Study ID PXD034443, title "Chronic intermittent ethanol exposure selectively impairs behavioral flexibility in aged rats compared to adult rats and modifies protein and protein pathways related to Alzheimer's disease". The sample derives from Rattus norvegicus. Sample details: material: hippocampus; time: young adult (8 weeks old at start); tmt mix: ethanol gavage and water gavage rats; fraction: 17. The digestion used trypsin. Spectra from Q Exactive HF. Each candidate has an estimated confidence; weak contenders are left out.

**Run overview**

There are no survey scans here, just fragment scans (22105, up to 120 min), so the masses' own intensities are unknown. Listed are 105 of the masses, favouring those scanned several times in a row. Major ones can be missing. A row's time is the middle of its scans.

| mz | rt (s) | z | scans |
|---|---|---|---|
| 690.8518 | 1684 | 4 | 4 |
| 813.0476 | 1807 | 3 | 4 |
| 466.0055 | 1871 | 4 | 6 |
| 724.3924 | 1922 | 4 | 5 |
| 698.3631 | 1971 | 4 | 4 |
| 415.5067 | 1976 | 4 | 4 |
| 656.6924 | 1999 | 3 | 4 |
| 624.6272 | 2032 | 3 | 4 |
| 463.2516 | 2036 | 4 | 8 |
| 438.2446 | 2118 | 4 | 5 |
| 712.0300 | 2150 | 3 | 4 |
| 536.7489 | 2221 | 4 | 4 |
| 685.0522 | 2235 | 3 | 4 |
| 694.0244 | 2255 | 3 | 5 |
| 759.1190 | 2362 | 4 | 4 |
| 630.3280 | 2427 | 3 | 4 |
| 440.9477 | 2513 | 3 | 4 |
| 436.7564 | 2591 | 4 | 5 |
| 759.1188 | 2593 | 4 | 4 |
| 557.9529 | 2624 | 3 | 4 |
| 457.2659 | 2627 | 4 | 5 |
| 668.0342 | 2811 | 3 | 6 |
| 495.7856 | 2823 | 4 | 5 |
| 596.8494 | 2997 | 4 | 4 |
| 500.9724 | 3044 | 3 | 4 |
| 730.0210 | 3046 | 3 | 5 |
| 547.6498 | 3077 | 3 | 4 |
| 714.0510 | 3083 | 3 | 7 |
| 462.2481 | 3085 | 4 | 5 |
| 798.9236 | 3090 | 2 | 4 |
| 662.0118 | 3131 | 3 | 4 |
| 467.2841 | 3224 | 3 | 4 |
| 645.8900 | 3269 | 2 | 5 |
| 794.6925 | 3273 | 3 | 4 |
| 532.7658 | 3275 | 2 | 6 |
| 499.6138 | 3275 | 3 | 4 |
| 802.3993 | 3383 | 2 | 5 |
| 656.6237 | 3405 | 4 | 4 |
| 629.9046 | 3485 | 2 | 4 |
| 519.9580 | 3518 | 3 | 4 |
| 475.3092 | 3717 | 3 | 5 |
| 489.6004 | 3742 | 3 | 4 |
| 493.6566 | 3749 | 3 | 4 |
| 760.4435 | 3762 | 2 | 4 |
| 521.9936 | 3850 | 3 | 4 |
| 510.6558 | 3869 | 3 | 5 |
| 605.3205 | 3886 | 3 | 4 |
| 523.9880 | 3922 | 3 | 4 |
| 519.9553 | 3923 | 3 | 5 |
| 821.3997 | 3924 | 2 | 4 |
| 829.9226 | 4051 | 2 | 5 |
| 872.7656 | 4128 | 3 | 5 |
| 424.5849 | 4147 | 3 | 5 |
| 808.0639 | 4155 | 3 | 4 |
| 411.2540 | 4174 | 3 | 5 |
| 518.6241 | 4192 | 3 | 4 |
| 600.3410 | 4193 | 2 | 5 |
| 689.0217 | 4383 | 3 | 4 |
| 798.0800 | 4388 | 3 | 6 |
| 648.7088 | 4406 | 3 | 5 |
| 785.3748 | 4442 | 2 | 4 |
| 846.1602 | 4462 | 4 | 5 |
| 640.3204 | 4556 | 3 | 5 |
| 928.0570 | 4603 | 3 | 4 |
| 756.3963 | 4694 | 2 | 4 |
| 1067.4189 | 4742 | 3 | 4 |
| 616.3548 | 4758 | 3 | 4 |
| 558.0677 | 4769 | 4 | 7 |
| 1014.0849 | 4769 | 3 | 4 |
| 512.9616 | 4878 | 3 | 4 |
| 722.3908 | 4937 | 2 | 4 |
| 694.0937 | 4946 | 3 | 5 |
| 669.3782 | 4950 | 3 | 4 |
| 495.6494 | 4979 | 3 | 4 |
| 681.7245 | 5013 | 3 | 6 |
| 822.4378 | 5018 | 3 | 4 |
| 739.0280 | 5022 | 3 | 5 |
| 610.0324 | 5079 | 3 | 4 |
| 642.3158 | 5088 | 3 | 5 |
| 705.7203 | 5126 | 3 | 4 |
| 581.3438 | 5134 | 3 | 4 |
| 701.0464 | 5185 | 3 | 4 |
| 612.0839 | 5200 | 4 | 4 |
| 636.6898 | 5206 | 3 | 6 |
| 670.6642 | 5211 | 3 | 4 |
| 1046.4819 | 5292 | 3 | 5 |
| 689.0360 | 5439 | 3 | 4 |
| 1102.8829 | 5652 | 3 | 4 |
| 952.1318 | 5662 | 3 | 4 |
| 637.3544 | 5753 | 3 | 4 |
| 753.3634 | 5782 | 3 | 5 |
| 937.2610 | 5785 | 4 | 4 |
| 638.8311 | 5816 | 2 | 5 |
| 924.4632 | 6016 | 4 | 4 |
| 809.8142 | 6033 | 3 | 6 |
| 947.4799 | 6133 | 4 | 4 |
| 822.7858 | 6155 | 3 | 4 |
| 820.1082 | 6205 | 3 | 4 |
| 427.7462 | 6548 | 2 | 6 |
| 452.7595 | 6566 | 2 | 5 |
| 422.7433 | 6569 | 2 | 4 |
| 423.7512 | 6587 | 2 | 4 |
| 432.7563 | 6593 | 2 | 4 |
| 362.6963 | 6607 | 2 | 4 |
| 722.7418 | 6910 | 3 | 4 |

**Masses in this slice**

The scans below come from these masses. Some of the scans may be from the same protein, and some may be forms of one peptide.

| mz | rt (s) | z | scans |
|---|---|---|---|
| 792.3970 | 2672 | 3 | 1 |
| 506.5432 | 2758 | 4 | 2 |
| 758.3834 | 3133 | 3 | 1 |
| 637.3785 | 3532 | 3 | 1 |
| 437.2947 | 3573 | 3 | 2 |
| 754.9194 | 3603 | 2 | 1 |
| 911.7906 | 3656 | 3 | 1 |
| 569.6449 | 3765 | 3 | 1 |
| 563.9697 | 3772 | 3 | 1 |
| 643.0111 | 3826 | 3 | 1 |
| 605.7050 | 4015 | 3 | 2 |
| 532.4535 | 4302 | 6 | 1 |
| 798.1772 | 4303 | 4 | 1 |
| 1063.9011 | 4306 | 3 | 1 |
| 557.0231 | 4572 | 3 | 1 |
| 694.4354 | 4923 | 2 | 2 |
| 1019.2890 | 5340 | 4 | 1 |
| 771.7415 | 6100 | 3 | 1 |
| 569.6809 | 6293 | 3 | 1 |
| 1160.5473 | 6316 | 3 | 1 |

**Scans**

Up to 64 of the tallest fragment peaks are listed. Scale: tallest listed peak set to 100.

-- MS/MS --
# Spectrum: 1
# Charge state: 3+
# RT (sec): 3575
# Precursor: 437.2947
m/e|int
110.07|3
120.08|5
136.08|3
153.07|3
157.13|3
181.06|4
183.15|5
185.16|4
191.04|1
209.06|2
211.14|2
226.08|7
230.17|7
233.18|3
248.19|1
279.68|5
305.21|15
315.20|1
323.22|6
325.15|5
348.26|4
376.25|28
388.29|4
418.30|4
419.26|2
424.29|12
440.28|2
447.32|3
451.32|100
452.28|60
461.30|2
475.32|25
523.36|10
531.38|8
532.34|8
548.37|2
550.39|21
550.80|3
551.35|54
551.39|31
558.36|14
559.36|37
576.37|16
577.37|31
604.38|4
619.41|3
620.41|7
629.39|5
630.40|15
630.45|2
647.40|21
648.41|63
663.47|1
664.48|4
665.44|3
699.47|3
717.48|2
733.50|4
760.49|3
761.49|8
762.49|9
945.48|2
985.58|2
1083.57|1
Plausible peptides: {"(tmtpro)-AVTALVK(tmtpro)": "99%"}
Source protein: Importin 9 (Ipo9, D4A857)
Identified fragments: 305.21 cleaved tag | 348.26 a1 | 376.25 b1 | 447.32 a2 | 451.32 y1 | 475.32 b2 | 548.37 a3 | 550.39 y2 | 558.36 b3-H2O | 576.37 b3 | 619.41 a4 | 629.39 b4-H2O | 647.40 b4 | 663.47 y3 | 717.48 y4-NH3 | 760.49 b5

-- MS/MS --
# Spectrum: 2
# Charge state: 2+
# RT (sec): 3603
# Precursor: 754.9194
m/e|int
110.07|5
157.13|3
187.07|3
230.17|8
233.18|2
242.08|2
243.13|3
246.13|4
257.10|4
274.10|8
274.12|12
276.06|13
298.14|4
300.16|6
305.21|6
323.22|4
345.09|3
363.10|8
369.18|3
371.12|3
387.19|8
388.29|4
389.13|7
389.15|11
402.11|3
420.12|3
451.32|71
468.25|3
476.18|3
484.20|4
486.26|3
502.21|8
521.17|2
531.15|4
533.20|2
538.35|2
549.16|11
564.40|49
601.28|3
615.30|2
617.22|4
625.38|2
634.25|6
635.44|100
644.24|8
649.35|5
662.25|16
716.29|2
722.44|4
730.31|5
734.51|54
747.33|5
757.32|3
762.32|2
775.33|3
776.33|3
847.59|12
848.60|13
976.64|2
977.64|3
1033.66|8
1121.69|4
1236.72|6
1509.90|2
Plausible peptides: {"LC(cam)DSGELVAIK(tmtpro)": "99%"}
Source protein: Glycogen synthase kinase-3 beta (Gsk3b, P18266)
Identified fragments: 187.07 int(GE) | 243.13 int(EL) | 246.13 a2 | 274.10 int(SGE) | 274.12 b2 | 276.06 int(C(cam)D) | 300.16 int(GEL) | 305.21 cleaved tag | 345.09 int(C(cam)DS-H2O) | 363.10 int(C(cam)DS) | 387.19 int(SGEL) | 389.13 int(DSGE) | 389.15 b3 | 420.12 int(C(cam)DSG) | 451.32 y1 | 476.18 b4 | 533.20 b5 | 564.40 y2 | 634.25 a6 | 635.44 y3 | 644.24 b6-H2O | 662.25 b6 | 734.51 y4 | 747.33 a7 | 757.32 b7-H2O | 775.33 b7 | 847.59 y5 | 848.60 y5 isotope | 976.64 y6 | 1033.66 y7

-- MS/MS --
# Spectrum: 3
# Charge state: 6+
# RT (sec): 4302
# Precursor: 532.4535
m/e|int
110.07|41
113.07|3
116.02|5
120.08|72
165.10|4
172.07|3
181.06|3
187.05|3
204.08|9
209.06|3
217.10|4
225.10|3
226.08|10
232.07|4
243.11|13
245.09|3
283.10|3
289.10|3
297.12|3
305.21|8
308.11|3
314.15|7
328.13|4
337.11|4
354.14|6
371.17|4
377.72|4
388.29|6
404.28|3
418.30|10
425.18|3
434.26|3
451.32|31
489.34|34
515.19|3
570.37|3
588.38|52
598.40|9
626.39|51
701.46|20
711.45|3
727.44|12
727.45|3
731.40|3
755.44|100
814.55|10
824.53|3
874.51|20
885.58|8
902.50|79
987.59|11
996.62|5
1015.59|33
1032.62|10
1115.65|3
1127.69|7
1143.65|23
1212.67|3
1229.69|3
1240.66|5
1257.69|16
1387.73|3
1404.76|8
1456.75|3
Plausible peptides: {"(tmtpro)-LAHEFLQNFC(cam)AGNQQNQALLHK(tmtpro)": "99%"}
Source protein: Inositol 1,4,5-trisphosphate-gated calcium channel ITPR1 (Itpr1, P29994)
Identified fragments: 110.07 immonium H | 120.08 immonium F | 172.07 int(GN) | 204.08 int(C(cam)A-CO) | 232.07 int(C(cam)A) | 243.11 int(QN) | 289.10 int(C(cam)AG) | 305.21 cleaved tag | 314.15 int(NQA) | 371.17 int(NQQ) | 418.30 b1 | 451.32 y1 | 489.34 b2 | 570.37 y2-H2O | 588.38 y2 | 598.40 a3 | 626.39 b3 | 701.46 y3 | 727.44 a4 | 755.44 b4 | 814.55 y4 | 874.51 a5 | 885.58 y5 | 902.50 b5 | 987.59 a6 | 996.62 y6-NH3 | 1015.59 b6 | 1115.65 a7 | 1127.69 y7 | 1143.65 b7 | 1229.69 a8 | 1240.66 b8-NH3 | 1257.69 b8 | 1387.73 b9-NH3 | 1404.76 b9

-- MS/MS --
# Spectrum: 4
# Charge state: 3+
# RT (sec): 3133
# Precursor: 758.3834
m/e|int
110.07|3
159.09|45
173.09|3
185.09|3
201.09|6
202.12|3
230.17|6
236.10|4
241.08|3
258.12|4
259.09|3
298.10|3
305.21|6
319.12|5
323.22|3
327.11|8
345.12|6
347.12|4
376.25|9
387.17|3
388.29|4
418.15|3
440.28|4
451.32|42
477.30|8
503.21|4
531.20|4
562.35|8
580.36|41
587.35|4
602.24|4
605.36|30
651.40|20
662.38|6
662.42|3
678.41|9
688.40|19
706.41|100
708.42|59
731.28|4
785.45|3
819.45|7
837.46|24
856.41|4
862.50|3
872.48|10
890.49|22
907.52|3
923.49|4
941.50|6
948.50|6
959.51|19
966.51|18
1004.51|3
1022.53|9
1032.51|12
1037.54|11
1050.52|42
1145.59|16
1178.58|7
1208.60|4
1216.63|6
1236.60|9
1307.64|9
Plausible peptides: {"(tmtpro)-ATQTPSC(cam)WAEEGAEK(tmtpro)": "99%"}
Source protein: Glucocorticoid-induced transcript 1 protein (Glcci1, A0A0G2JU60)
Identified fragments: 159.09 immonium W | 173.09 int(AE-CO) | 185.09 int(PS) | 201.09 int(AE) | 241.08 int(EE-H2O) | 258.12 int(WA) | 259.09 int(EE) | 305.21 cleaved tag | 319.12 int(C(cam)W-CO) | 327.11 int(PSC(cam)-H2O) | 345.12 int(PSC(cam)) | 347.12 int(C(cam)W) | 376.25 b1 | 387.17 int(WAE) | 418.15 int(C(cam)WA) | 451.32 y1 | 477.30 b2 | 531.20 int(PSC(cam)W) | 562.35 y2-H2O | 580.36 y2 | 587.35 b3-H2O | 602.24 int(PSC(cam)WA) | 605.36 b3 | 651.40 y3 | 678.41 a4 | 688.40 b4-H2O | 706.41 b4 | 708.42 y4 | 731.28 int(PSC(cam)WAE) | 785.45 b5-H2O | 819.45 y5-H2O | 837.46 y5 | 862.50 a6 | 872.48 b6-H2O | 890.49 b6 | 948.50 y6-H2O | 966.51 y6 | 1022.53 a7 | 1032.51 b7-H2O | 1037.54 y7 | 1050.52 b7 | 1208.60 a8 | 1236.60 b8 | 1307.64 b9

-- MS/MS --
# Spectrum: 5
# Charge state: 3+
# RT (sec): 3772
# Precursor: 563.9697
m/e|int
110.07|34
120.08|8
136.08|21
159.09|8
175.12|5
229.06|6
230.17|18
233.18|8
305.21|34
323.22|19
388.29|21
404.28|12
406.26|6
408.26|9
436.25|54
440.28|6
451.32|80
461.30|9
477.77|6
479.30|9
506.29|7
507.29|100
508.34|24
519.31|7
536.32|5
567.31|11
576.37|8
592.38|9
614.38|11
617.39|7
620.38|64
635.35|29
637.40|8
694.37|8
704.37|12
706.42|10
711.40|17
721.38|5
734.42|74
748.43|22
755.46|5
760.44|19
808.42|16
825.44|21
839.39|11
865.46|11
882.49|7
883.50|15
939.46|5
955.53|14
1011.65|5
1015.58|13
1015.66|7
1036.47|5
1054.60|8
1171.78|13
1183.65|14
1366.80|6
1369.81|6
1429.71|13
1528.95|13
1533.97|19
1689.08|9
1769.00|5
Plausible peptides: {"(tmtpro)-MALNMNN(-nh3)YK(tmtpro)": "75%"}
Source protein: Lasp-2 (Nebl, A6JM82), if the peptide is right
Identified fragments: 136.08 immonium Y | 305.21 cleaved tag | 408.26 a1 | 436.25 b1 | 451.32 y1 | 479.30 a2 | 507.29 b2 | 592.38 a3 | 614.38 y2 | 620.38 b3 | 694.37 y3-NH3 | 706.42 a4 | 711.40 y3 | 734.42 b4 | 808.42 y4-NH3 | 825.44 y4 | 865.46 b5 | 939.46 y5-NH3

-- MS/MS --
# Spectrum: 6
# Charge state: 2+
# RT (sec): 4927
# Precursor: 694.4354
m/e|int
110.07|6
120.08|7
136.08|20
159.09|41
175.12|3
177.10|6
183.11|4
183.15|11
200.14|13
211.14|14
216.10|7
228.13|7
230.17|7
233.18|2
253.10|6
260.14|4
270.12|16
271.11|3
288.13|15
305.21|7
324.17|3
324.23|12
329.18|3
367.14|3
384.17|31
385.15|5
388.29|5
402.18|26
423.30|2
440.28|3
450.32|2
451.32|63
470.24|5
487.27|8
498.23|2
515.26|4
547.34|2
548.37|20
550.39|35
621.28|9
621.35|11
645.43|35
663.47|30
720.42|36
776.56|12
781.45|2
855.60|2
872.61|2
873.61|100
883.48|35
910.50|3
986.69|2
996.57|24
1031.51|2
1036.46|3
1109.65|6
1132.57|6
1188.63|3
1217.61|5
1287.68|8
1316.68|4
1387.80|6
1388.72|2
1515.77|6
Plausible peptides: {"WTNIPLLVK(tmtpro)": "99%"}
Source protein: Importin 9 (Ipo9, D4A857)
Identified fragments: 159.09 immonium W | 183.15 int(IP-CO) | 200.14 int(NI-CO) | 211.14 int(IP) | 216.10 int(TN) | 228.13 int(NI) | 260.14 a2 | 270.12 b2-H2O | 288.13 b2 | 305.21 cleaved tag | 324.23 int(IPL) | 329.18 int(TNI) | 384.17 b3-H2O | 385.15 b3-NH3 | 402.18 b3 | 423.30 int(PLLV) | 451.32 y1 | 487.27 a4 | 498.23 b4-NH3 | 515.26 b4 | 550.39 y2 | 663.47 y3 | 776.56 y4 | 873.61 y5 | 986.69 y6

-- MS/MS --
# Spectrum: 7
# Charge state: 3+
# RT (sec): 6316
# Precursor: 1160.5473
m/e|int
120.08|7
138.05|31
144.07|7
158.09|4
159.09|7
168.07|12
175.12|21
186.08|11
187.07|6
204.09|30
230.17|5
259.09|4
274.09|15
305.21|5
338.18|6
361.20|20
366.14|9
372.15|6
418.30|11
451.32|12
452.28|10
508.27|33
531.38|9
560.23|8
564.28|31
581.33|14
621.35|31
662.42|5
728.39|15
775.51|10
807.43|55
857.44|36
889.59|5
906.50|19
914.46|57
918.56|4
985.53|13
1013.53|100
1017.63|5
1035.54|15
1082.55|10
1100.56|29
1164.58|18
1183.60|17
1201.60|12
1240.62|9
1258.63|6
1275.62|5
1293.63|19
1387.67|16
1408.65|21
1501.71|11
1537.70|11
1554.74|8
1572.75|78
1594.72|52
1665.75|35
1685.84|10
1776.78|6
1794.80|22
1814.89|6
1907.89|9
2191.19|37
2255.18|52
Plausible peptides: {"(tmtpro)-FEFEGVSTGENALEAGEDEEEVWLFWR": "99%"}
Source protein: Inositol 1,4,5-trisphosphate-gated calcium channel ITPR1 (Itpr1, P29994)
Identified fragments: 120.08 immonium F | 158.09 y1-NH3 | 159.09 immonium W | 175.12 y1 | 187.07 int(EG) | 259.09 int(EE) | 305.21 cleaved tag | 361.20 y2 | 372.15 int(GENA) | 452.28 b1 | 508.27 y3 | 581.33 b2 | 621.35 y4 | 728.39 b3 | 807.43 y5 | 857.44 b4 | 906.50 y6 | 914.46 b5 | 985.53 a6 | 1013.53 b6 | 1035.54 y7 | 1082.55 b7-H2O | 1100.56 b7 | 1164.58 y8 | 1183.60 b8-H2O | 1201.60 b8 | 1240.62 b9-H2O | 1258.63 b9 | 1275.62 y9-H2O | 1293.63 y9 | 1387.67 b10 | 1408.65 y10 | 1501.71 b11 | 1537.70 y11 | 1554.74 b12-H2O | 1572.75 b12 | 1594.72 y12 | 1665.75 y13 | 1685.84 b13 | 1776.78 y14-H2O | 1794.80 y14 | 1814.89 b14 | 1907.89 y15

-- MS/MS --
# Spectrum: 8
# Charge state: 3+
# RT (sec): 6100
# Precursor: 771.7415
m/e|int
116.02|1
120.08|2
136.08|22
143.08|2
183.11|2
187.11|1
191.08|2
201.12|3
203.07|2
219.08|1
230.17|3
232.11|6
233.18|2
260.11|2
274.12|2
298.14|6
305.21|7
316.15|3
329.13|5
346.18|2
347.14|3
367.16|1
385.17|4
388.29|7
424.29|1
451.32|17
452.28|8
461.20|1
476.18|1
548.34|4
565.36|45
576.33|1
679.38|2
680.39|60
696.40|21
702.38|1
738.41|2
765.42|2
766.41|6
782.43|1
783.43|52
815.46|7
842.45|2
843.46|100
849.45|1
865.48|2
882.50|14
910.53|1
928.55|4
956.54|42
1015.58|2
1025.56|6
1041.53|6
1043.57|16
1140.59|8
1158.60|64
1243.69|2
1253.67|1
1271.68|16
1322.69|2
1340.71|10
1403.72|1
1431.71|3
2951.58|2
Plausible peptides: {"(tmtpro)-FLDYLSDLC(cam)VSMNK(tmtpro)": "99%"}
Source protein: Inositol 1,4,5-trisphosphate-gated calcium channel ITPR1 (Itpr1, P29994)
Identified fragments: 120.08 immonium F | 136.08 immonium Y | 183.11 int(LS-H2O) | 187.11 int(VS) | 191.08 int(SM-CO) | 201.12 int(LS) | 203.07 int(SD) | 219.08 int(SM) | 232.11 int(C(cam)V-CO) | 260.11 int(C(cam)V) | 274.12 int(LC(cam)) | 298.14 int(LSD-H2O) | 305.21 cleaved tag | 316.15 int(LSD) | 329.13 int(C(cam)VS-H2O) | 347.14 int(C(cam)VS) | 424.29 a1 | 451.32 y1 | 452.28 b1 | 476.18 int(SDLC(cam)) | 548.34 y2-NH3 | 565.36 b2 | 680.39 b3 | 696.40 y3 | 765.42 y4-H2O | 766.41 y4-NH3 | 783.43 y4 | 815.46 a4 | 843.46 b4 | 865.48 y5-NH3 | 882.50 y5 | 928.55 a5 | 956.54 b5 | 1015.58 a6 | 1025.56 b6-H2O | 1043.57 b6 | 1140.59 b7-H2O | 1158.60 b7 | 1243.69 a8 | 1253.67 b8-H2O | 1271.68 b8 | 1403.72 a9 | 1431.71 b9

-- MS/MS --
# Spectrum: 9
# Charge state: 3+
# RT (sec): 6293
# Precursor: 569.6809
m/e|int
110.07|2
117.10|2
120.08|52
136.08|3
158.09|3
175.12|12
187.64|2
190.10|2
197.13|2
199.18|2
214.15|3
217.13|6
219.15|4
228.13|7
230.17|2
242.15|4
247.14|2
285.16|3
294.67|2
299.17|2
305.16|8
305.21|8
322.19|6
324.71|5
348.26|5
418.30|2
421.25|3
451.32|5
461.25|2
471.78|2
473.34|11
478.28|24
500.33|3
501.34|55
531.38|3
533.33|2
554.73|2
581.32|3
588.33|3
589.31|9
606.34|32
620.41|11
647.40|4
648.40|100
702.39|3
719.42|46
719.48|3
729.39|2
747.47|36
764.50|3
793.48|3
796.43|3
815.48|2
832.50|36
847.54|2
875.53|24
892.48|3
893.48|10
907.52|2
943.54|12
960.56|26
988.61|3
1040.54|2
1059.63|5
Plausible peptides: {"(tmtpro)-PVFVQLLQGVFR": "99%"}
Source protein: Inositol 1,4,5-trisphosphate-gated calcium channel ITPR1 (Itpr1, P29994)
Identified fragments: 120.08 immonium F | 158.09 y1-NH3 | 175.12 y1 | 214.15 int(QL-CO) | 219.15 int(VF-CO) | 228.13 int(VQ) | 242.15 int(QL) | 247.14 int(VF) | 285.16 int(QGV) | 299.17 int(LQG) | 305.16 y2-NH3 | 305.21 cleaved tag | 322.19 y2 | 421.25 y3 | 461.25 y4-NH3 | 473.34 a2 | 478.28 y4 | 501.34 b2 | 589.31 y5-NH3 | 606.34 y5 | 620.41 a3 | 648.40 b3 | 702.39 y6-NH3 | 719.42 y6 | 719.48 a4 | 747.47 b4 | 815.48 y7-NH3 | 832.50 y7 | 847.54 a5 | 875.53 b5 | 943.54 y8-NH3 | 960.56 y8 | 988.61 b6 | 1059.63 y9

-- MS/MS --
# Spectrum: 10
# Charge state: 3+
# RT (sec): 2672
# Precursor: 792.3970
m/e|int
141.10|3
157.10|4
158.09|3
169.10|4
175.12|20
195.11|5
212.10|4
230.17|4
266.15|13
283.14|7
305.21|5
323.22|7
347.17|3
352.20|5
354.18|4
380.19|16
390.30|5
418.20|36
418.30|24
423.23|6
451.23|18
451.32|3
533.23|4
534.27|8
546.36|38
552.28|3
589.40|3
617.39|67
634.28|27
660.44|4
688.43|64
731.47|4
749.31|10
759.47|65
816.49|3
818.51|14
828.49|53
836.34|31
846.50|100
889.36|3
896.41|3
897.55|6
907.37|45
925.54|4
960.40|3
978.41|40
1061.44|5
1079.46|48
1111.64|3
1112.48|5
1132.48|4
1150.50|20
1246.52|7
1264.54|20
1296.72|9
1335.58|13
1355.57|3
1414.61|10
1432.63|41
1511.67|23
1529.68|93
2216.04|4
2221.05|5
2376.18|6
Plausible peptides: {"(tmtpro)-IQAAASPPANATAASDTN(deam)AGDR": "99%"}
Source protein: Glycogen synthase kinase-3 beta (Gsk3b, P18266)
Identified fragments: 141.10 int(PA-CO) | 158.09 y1-NH3 | 169.10 int(PA) | 175.12 y1 | 195.11 int(PP) | 266.15 int(PPA) | 283.14 int(PAN) | 305.21 cleaved tag | 347.17 y3 | 354.18 int(PANA) | 380.19 int(PPAN) | 390.30 a1 | 418.20 y4 | 418.30 b1 | 451.23 int(PPANA) | 533.23 y5 | 546.36 b2 | 552.28 int(PPANAT) | 589.40 a3 | 617.39 b3 | 634.28 y6 | 660.44 a4 | 688.43 b4 | 731.47 a5 | 749.31 y7 | 759.47 b5 | 818.51 a6 | 828.49 b6-H2O | 836.34 y8 | 846.50 b6 | 889.36 y9-H2O | 907.37 y9 | 925.54 b7-H2O | 960.40 y10-H2O | 978.41 y10 | 1061.44 y11-H2O | 1079.46 y11 | 1111.64 b9 | 1132.48 y12-H2O | 1150.50 y12 | 1246.52 y13-H2O | 1264.54 y13 | 1296.72 b11 | 1335.58 y14 | 1414.61 y15-H2O | 1432.63 y15 | 1511.67 y16-H2O | 1529.68 y16

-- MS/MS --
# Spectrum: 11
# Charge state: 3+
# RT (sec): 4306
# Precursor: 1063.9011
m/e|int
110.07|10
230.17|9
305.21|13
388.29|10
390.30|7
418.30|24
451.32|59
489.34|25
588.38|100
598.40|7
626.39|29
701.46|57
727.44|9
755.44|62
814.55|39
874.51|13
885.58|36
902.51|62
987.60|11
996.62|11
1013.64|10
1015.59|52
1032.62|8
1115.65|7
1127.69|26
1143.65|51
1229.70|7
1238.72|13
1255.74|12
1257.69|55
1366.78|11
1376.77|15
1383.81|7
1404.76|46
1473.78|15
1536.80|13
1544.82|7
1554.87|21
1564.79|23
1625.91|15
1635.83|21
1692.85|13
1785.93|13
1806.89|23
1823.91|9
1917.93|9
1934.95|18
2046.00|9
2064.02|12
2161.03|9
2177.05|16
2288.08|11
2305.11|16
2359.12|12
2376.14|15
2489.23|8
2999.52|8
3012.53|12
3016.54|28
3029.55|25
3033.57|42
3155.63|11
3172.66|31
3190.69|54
Same neutral mass as scan 3, in a different charge state and at about the same time. The peaks in common include scan 3's b8, b9, y1, y2, y3, y4, y5 and y7.
Plausible peptides: {"(tmtpro)-LAHEFLQNFC(cam)AGNQQNQALLHK(tmtpro)": "99%"}
Source protein: Inositol 1,4,5-trisphosphate-gated calcium channel ITPR1 (Itpr1, P29994)
Identified fragments: 110.07 immonium H | 305.21 cleaved tag | 390.30 a1 | 418.30 b1 | 451.32 y1 | 489.34 b2 | 588.38 y2 | 598.40 a3 | 626.39 b3 | 701.46 y3 | 727.44 a4 | 755.44 b4 | 814.55 y4 | 874.51 a5 | 885.58 y5 | 902.51 b5 | 987.60 a6 | 996.62 y6-NH3 | 1013.64 y6 | 1015.59 b6 | 1115.65 a7 | 1127.69 y7 | 1143.65 b7 | 1229.70 a8 | 1238.72 y8-NH3 | 1255.74 y8 | 1257.69 b8 | 1366.78 y9-NH3 | 1376.77 a9 | 1383.81 y9 | 1404.76 b9 | 1536.80 a10 | 1554.87 y11 | 1564.79 b10 | 1625.91 y12 | 1635.83 b11 | 1692.85 b12 | 1785.93 y13 | 1806.89 b13 | 1917.93 b14-NH3 | 1934.95 b14 | 2046.00 b15-NH3 | 2177.05 b16 | 2288.08 b17-NH3 | 2305.11 b17 | 2359.12 b18-NH3 | 2376.14 b18 | 2489.23 b19

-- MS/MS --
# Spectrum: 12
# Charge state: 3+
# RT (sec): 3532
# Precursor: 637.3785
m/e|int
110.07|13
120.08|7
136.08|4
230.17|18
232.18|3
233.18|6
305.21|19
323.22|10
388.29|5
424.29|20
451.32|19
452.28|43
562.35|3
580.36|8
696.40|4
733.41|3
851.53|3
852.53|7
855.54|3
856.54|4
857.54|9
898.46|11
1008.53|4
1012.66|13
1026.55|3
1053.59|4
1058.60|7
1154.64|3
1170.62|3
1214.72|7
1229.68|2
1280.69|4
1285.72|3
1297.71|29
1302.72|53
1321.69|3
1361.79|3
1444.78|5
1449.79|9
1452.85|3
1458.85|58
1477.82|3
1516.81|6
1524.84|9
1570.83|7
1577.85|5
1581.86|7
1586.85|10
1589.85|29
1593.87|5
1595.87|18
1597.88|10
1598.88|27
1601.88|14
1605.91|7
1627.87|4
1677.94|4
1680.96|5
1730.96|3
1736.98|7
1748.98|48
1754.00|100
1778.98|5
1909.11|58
Plausible peptides: {"(tmtpro)-FPFSDK(tmtpro)EK(tmtpro)": "99%"}
Source protein: Inositol 1,4,5-trisphosphate-gated calcium channel ITPR1 (Itpr1, P29994)
Identified fragments: 120.08 immonium F | 305.21 cleaved tag | 424.29 a1 | 451.32 y1 | 452.28 b1 | 562.35 y2-H2O | 580.36 y2 | 696.40 b3 | 898.46 b5 | 1008.53 int(PFSDK(tmtpro)E) | 1012.66 y3 | 1214.72 y5 | 1361.79 y6 | 1458.85 y7

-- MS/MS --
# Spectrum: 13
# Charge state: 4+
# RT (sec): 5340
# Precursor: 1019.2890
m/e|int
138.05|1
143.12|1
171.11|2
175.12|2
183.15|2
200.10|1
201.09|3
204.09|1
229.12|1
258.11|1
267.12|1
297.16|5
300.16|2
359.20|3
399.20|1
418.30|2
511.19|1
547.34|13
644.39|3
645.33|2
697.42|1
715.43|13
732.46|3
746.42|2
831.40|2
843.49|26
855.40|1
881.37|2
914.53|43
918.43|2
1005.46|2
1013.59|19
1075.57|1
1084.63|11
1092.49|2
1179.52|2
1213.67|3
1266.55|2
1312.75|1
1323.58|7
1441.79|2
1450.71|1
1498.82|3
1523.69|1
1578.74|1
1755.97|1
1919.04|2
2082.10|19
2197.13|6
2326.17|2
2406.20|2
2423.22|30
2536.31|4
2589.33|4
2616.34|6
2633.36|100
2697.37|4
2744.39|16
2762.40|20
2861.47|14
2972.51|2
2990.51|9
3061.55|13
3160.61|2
Plausible peptides: {"(tmtpro)-IEPAQAVAEVEPLPEDYYTRPVNLTEVTTLQQR": "99%"}
Source protein: Dynactin subunit 4 (Dctn4, Q9QUR2)
Identified fragments: 143.12 int(AV-CO) | 171.11 int(AV) | 175.12 y1 | 200.10 int(AQ) | 201.09 int(AE) | 229.12 int(EV) | 297.16 int(PAQ) | 300.16 int(VAE) | 418.30 b1 | 547.34 b2 | 644.39 b3 | 697.42 b4-H2O | 715.43 b4 | 746.42 y6 | 843.49 b5 | 914.53 b6 | 1013.59 b7 | 1075.57 y9 | 1084.63 b8 | 1213.67 b9 | 1312.75 b10 | 1441.79 b11 | 1498.82 y13 | 1755.97 y15 | 1919.04 y16 | 2082.10 y17 | 2197.13 y18 | 2326.17 y19 | 2406.20 y20-NH3 | 2423.22 y20 | 2536.31 y21 | 2616.34 y22-NH3 | 2633.36 y22 | 2744.39 y23-H2O | 2762.40 y23 | 2861.47 y24 | 2972.51 y25-H2O | 2990.51 y25 | 3061.55 y26 | 3160.61 y27

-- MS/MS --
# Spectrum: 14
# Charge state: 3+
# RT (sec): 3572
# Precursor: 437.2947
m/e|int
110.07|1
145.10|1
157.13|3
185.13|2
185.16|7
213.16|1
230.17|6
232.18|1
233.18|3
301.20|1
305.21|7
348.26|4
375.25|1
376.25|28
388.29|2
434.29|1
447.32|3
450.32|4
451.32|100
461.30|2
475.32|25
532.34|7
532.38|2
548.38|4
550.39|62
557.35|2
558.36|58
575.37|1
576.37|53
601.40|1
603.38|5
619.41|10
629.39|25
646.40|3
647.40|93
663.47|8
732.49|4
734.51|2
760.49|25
Same precursor as scan 1 and at about the same time. The peaks in common include scan 1's b1, b2, b3, b4, b5, y1, y2 and y3.
Plausible peptides: {"(tmtpro)-AVTALVK(tmtpro)": "99%"}
Source protein: Importin 9 (Ipo9, D4A857)
Identified fragments: 157.13 int(AL-CO) | 185.13 int(AL) | 185.16 int(LV-CO) | 213.16 int(LV) | 305.21 cleaved tag | 348.26 a1 | 376.25 b1 | 434.29 y1-NH3 | 447.32 a2 | 451.32 y1 | 475.32 b2 | 532.38 y2-H2O | 548.38 a3 | 550.39 y2 | 558.36 b3-H2O | 576.37 b3 | 619.41 a4 | 629.39 b4-H2O | 647.40 b4 | 663.47 y3 | 732.49 a5 | 734.51 y4 | 760.49 b5

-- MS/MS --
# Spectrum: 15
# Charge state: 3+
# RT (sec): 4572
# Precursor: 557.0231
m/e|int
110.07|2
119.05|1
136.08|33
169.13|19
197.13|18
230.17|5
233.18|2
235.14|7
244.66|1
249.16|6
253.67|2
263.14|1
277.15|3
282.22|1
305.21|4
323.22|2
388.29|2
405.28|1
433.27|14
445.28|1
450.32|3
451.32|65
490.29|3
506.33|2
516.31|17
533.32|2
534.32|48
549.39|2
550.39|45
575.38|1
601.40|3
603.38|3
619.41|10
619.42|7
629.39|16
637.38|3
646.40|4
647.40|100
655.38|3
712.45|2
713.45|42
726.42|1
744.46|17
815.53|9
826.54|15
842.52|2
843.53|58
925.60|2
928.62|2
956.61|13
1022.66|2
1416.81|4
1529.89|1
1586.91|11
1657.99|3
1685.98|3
Plausible peptides: {"(tmtpro)-QTLPVIYVK(tmtpro)": "99%"}
Source protein: Glycogen synthase kinase-3 beta (Gsk3b, P18266)
Identified fragments: 136.08 immonium Y | 169.13 int(PV-CO) | 197.13 int(PV) | 235.14 int(YV-CO) | 249.16 int(IY-CO) | 263.14 int(YV) | 277.15 int(IY) | 305.21 cleaved tag | 405.28 a1 | 433.27 b1 | 451.32 y1 | 506.33 a2 | 516.31 b2-H2O | 534.32 b2 | 550.39 y2 | 619.41 a3 | 629.39 b3-H2O | 647.40 b3 | 713.45 y3 | 744.46 b4 | 815.53 a5 | 826.54 y4 | 843.53 b5 | 925.60 y5 | 928.62 a6 | 956.61 b6 | 1022.66 y6

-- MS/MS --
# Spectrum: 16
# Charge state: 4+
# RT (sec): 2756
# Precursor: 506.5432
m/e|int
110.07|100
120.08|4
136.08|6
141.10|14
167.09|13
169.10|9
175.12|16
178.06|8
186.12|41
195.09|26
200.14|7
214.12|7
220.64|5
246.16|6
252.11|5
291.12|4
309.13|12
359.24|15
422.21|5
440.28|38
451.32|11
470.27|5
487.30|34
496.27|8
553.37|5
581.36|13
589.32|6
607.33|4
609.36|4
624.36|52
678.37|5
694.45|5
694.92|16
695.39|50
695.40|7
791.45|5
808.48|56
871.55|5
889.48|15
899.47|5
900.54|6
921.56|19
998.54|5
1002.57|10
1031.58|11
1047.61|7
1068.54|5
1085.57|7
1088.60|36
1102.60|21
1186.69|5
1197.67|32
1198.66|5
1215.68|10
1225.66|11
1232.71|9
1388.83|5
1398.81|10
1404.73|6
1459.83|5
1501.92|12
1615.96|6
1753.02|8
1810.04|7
Plausible peptides: {"(tmtpro)-NVGHNIYILAHQLAR": "99%"}
Source protein: Inositol 1,4,5-trisphosphate-gated calcium channel ITPR1 (Itpr1, P29994)
Identified fragments: 110.07 immonium H | 136.08 immonium Y | 167.09 int(GH-CO) | 175.12 y1 | 195.09 int(GH) | 246.16 y2 | 252.11 int(HN) | 309.13 int(GHN) | 359.24 y3 | 422.21 int(GHNI) | 470.27 b6²⁺ | 487.30 y4 | 607.33 y5-NH3 | 624.36 y5 | 678.37 y6-NH3 | 695.39 y6 | 791.45 y7-NH3 | 808.48 y7 | 921.56 y8 | 1085.57 b7-NH3 | 1102.60 b7 | 1197.67 b8-H2O | 1198.66 b8-NH3 | 1215.68 b8

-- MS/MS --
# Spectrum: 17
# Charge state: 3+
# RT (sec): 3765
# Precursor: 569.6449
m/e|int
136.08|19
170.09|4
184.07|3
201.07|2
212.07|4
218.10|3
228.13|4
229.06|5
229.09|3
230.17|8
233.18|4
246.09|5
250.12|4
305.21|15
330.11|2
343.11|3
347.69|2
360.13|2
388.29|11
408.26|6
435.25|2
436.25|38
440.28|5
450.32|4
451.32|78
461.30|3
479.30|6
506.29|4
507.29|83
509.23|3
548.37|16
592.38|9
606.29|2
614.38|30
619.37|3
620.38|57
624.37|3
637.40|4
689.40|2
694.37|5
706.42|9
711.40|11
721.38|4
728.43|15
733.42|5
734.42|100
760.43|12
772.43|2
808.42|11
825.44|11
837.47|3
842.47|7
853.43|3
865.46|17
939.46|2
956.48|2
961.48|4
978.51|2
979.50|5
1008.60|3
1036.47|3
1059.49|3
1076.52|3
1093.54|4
Plausible peptides: {"(tmtpro)-MALNMNNYK(tmtpro)": "99%"}
Source protein: Lasp-2 (Nebl, A6JM82)
Identified fragments: 136.08 immonium Y | 218.10 int(NM-CO) | 228.13 int(LN) | 229.09 int(NN) | 246.09 int(NM) | 305.21 cleaved tag | 360.13 int(NMN) | 408.26 a1 | 436.25 b1 | 451.32 y1 | 479.30 a2 | 507.29 b2 | 592.38 a3 | 614.38 y2 | 620.38 b3 | 706.42 a4 | 711.40 y3-NH3 | 728.43 y3 | 734.42 b4 | 825.44 y4-NH3 | 837.47 a5 | 842.47 y4 | 865.46 b5 | 956.48 y5-NH3 | 979.50 b6 | 1076.52 b7-NH3 | 1093.54 b7

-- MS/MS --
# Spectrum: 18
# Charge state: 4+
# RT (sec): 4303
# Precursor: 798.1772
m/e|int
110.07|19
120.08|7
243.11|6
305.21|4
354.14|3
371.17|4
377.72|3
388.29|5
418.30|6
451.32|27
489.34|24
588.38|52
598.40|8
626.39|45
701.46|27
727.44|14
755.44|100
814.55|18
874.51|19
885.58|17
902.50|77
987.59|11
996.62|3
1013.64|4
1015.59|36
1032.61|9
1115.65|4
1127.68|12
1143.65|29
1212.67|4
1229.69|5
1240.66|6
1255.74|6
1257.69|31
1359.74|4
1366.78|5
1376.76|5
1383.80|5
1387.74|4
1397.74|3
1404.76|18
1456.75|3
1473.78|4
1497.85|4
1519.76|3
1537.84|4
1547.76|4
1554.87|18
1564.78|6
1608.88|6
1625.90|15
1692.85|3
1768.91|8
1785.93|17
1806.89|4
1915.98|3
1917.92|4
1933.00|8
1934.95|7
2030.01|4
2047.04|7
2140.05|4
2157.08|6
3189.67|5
Same neutral mass as scan 11, in a different charge state and at about the same time. Shared peaks include that scan's y5, y6, y7, y8, y9, y11, y12 and y13.
Plausible peptides: {"(tmtpro)-LAHEFLQNFC(cam)AGNQQNQALLHK(tmtpro)": "99%"}
Source protein: Inositol 1,4,5-trisphosphate-gated calcium channel ITPR1 (Itpr1, P29994)
Identified fragments: 110.07 immonium H | 120.08 immonium F | 243.11 int(QN) | 305.21 cleaved tag | 371.17 int(NQQ) | 418.30 b1 | 451.32 y1 | 489.34 b2 | 588.38 y2 | 598.40 a3 | 626.39 b3 | 701.46 y3 | 727.44 a4 | 755.44 b4 | 814.55 y4 | 874.51 a5 | 885.58 y5 | 902.50 b5 | 987.59 a6 | 996.62 y6-NH3 | 1013.64 y6 | 1015.59 b6 | 1115.65 a7 | 1127.68 y7 | 1143.65 b7 | 1229.69 a8 | 1240.66 b8-NH3 | 1255.74 y8 | 1257.69 b8 | 1366.78 y9-NH3 | 1376.76 a9 | 1383.80 y9 | 1387.74 b9-NH3 | 1404.76 b9 | 1497.85 y10 | 1537.84 y11-NH3 | 1547.76 b10-NH3 | 1554.87 y11 | 1564.78 b10 | 1608.88 y12-NH3 | 1625.90 y12 | 1692.85 b12 | 1768.91 y13-NH3 | 1785.93 y13 | 1806.89 b13 | 1915.98 y14-NH3 | 1917.92 b14-NH3 | 1933.00 y14 | 1934.95 b14 | 2030.01 y15-NH3 | 2047.04 y15 | 3189.67 parent

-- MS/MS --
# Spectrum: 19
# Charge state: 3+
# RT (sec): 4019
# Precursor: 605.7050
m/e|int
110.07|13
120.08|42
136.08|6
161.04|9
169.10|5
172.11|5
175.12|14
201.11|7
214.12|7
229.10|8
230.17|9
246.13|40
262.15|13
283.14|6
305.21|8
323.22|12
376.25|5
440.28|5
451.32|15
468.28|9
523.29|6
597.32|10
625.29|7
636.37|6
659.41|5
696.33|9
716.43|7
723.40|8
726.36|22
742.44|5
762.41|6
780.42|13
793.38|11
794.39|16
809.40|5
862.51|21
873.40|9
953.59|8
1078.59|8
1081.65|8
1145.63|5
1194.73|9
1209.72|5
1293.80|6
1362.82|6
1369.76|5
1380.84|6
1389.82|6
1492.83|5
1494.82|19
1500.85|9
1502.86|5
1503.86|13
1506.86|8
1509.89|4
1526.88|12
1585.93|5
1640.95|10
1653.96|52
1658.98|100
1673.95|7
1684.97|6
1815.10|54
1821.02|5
Plausible peptides: {"(tmtpro)-K(tmtpro)TDQLVSFLR": "99%"}
Source protein: Protein phosphatase 6, regulatory subunit 1 (Ppp6r1, A0ABK0LTU6)
Identified fragments: 120.08 immonium F | 175.12 y1 | 305.21 cleaved tag | 862.51 y7 | 953.59 b3 | 1078.59 y9 | 1081.65 b4 | 1194.73 b5 | 1293.80 b6 | 1362.82 b7-H2O | 1380.84 b7 | 1509.89 b8-H2O | 1815.10 parent

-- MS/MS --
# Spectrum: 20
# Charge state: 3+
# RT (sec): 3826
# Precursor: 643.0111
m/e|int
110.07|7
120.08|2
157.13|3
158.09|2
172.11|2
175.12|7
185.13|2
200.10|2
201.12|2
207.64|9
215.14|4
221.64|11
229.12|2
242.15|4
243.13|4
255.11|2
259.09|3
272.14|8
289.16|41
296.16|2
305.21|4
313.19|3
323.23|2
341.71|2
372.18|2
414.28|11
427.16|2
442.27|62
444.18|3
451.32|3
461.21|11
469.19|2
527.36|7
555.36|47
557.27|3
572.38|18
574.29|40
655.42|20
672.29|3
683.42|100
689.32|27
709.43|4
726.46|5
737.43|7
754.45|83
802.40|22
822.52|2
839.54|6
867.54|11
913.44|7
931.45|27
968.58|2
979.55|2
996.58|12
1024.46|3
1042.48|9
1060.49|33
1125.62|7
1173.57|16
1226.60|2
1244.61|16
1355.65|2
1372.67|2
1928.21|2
Plausible peptides: {"(tmtpro)-HLQALEELDLGDNR": "99%"}
Source protein: Reticulon-4 receptor-like 2 (Rtn4rl2, Q80WD1)
Identified fragments: 110.07 immonium H | 157.13 int(AL-CO) | 158.09 y1-NH3 | 172.11 int(QA-CO) | 175.12 y1 | 185.13 int(AL) | 200.10 int(QA) | 201.12 int(LD-CO) | 215.14 int(LE-CO) | 221.64 b1²⁺ | 229.12 int(LD) | 242.15 int(LQ) | 243.13 int(LE) | 259.09 int(EE) | 272.14 y2-NH3 | 289.16 y2 | 305.21 cleaved tag | 313.19 int(LQA) | 372.18 int(LEE) | 414.28 a1 | 442.27 b1 | 444.18 y4-NH3 | 461.21 y4 | 527.36 a2 | 555.36 b2 | 557.27 y5-NH3 | 574.29 y5 | 655.42 a3 | 672.29 y6-NH3 | 683.42 b3 | 689.32 y6 | 726.46 a4 | 737.43 b4-NH3 | 754.45 b4 | 802.40 y7 | 839.54 a5 | 867.54 b5 | 913.44 y8-H2O | 931.45 y8 | 968.58 a6 | 979.55 b6-NH3 | 996.58 b6 | 1042.48 y9-H2O | 1060.49 y9 | 1125.62 b7 | 1173.57 y10 | 1226.60 y11-H2O | 1244.61 y11 | 1355.65 y12-NH3 | 1372.67 y12

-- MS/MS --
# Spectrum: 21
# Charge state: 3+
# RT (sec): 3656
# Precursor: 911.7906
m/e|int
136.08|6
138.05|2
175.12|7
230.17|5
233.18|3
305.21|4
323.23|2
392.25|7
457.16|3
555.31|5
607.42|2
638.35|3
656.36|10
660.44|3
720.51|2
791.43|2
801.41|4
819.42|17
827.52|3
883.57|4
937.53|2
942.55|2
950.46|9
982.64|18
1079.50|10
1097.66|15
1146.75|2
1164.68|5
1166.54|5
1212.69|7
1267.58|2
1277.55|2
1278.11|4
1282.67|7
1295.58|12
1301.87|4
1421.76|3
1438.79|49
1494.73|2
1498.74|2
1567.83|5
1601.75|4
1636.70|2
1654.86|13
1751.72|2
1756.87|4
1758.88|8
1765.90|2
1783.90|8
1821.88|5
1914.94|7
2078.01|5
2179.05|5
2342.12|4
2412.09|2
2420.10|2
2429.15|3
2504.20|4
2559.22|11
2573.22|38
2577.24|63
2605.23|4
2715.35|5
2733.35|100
Plausible peptides: {"(tmtpro)-SYTYMESEPEDDVYLK(tmtpro)R": "99%"}
Source protein: Large ribosomal subunit protein uL1m (Mrpl1, D3ZFE9)
Identified fragments: 136.08 immonium Y | 175.12 y1 | 305.21 cleaved tag | 392.25 b1 | 457.16 int(PEDD) | 555.31 b2 | 607.42 y2 | 638.35 b3-H2O | 656.36 b3 | 720.51 y3 | 791.43 a4 | 801.41 b4-H2O | 819.42 b4 | 883.57 y4 | 950.46 b5 | 982.64 y5 | 1079.50 b6 | 1097.66 y6 | 1166.54 b7 | 1212.69 y7 | 1267.58 a8 | 1295.58 b8 | 1421.76 y9-NH3 | 1438.79 y9 | 1567.83 y10 | 1636.70 b11 | 1654.86 y11 | 1751.72 b12 | 1765.90 y12-H2O | 1783.90 y12 | 1914.94 y13 | 2078.01 y14 | 2179.05 y15 | 2342.12 y16 | 2733.35 parent

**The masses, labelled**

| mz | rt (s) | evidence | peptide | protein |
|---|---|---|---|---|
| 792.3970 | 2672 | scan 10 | (tmtpro)-IQAAASPPANATAASDTN(deam)AGDR | Gsk3b |
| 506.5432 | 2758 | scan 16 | (tmtpro)-NVGHNIYILAHQLAR | Itpr1 |
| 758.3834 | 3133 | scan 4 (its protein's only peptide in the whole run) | (tmtpro)-ATQTPSC(cam)WAEEGAEK(tmtpro) | Glcci1 (rests on one peptide) |
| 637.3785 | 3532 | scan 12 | (tmtpro)-FPFSDK(tmtpro)EK(tmtpro) | Itpr1 |
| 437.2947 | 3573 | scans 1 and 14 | (tmtpro)-AVTALVK(tmtpro) | Ipo9 |
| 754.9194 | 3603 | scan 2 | LC(cam)DSGELVAIK(tmtpro) | Gsk3b |
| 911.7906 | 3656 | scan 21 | (tmtpro)-SYTYMESEPEDDVYLK(tmtpro)R | Mrpl1 |
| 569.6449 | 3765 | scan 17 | (tmtpro)-MALNMNNYK(tmtpro) | Nebl |
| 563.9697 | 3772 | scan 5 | (tmtpro)-MALNMNN(-nh3)YK(tmtpro) (uncertain) | Nebl, if the peptide is right |
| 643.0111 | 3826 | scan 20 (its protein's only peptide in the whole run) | (tmtpro)-HLQALEELDLGDNR | Rtn4rl2 (rests on one peptide) |
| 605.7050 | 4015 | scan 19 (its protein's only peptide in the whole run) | (tmtpro)-K(tmtpro)TDQLVSFLR | Ppp6r1 (rests on one peptide) |
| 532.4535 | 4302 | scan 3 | (tmtpro)-LAHEFLQNFC(cam)AGNQQNQALLHK(tmtpro) | Itpr1 |
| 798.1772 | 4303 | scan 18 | (tmtpro)-LAHEFLQNFC(cam)AGNQQNQALLHK(tmtpro) | Itpr1 |
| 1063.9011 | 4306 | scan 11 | (tmtpro)-LAHEFLQNFC(cam)AGNQQNQALLHK(tmtpro) | Itpr1 |
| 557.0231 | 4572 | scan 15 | (tmtpro)-QTLPVIYVK(tmtpro) | Gsk3b |
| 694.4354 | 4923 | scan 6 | WTNIPLLVK(tmtpro) | Ipo9 |
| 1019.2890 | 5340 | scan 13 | (tmtpro)-IEPAQAVAEVEPLPEDYYTRPVNLTEVTTLQQR | Dctn4 |
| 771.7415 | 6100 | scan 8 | (tmtpro)-FLDYLSDLC(cam)VSMNK(tmtpro) | Itpr1 |
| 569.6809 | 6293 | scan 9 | (tmtpro)-PVFVQLLQGVFR | Itpr1 |
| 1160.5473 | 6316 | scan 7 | (tmtpro)-FEFEGVSTGENALEAGEDEEEVWLFWR | Itpr1 |

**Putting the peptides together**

- Scans 1, 6 and 14: 2 peptides of Importin 9 (Ipo9, D4A857). These scans cover residues 271-277 and 908-916 of its 1041 residues.
- Scans 2, 10 and 15: 3 peptides of Glycogen synthase kinase-3 beta (Gsk3b, P18266). These scans cover residues 75-85, 151-159 and 384-405 of its 420 residues.
- Scans 3, 7, 8, 9, 11, 12, 16 and 18: 6 peptides of Inositol 1,4,5-trisphosphate-gated calcium channel ITPR1 (Itpr1, P29994). These scans cover residues 630-643, 675-701, 852-859, 1236-1257, 1507-1518 and 2151-2165 of its 2750 residues.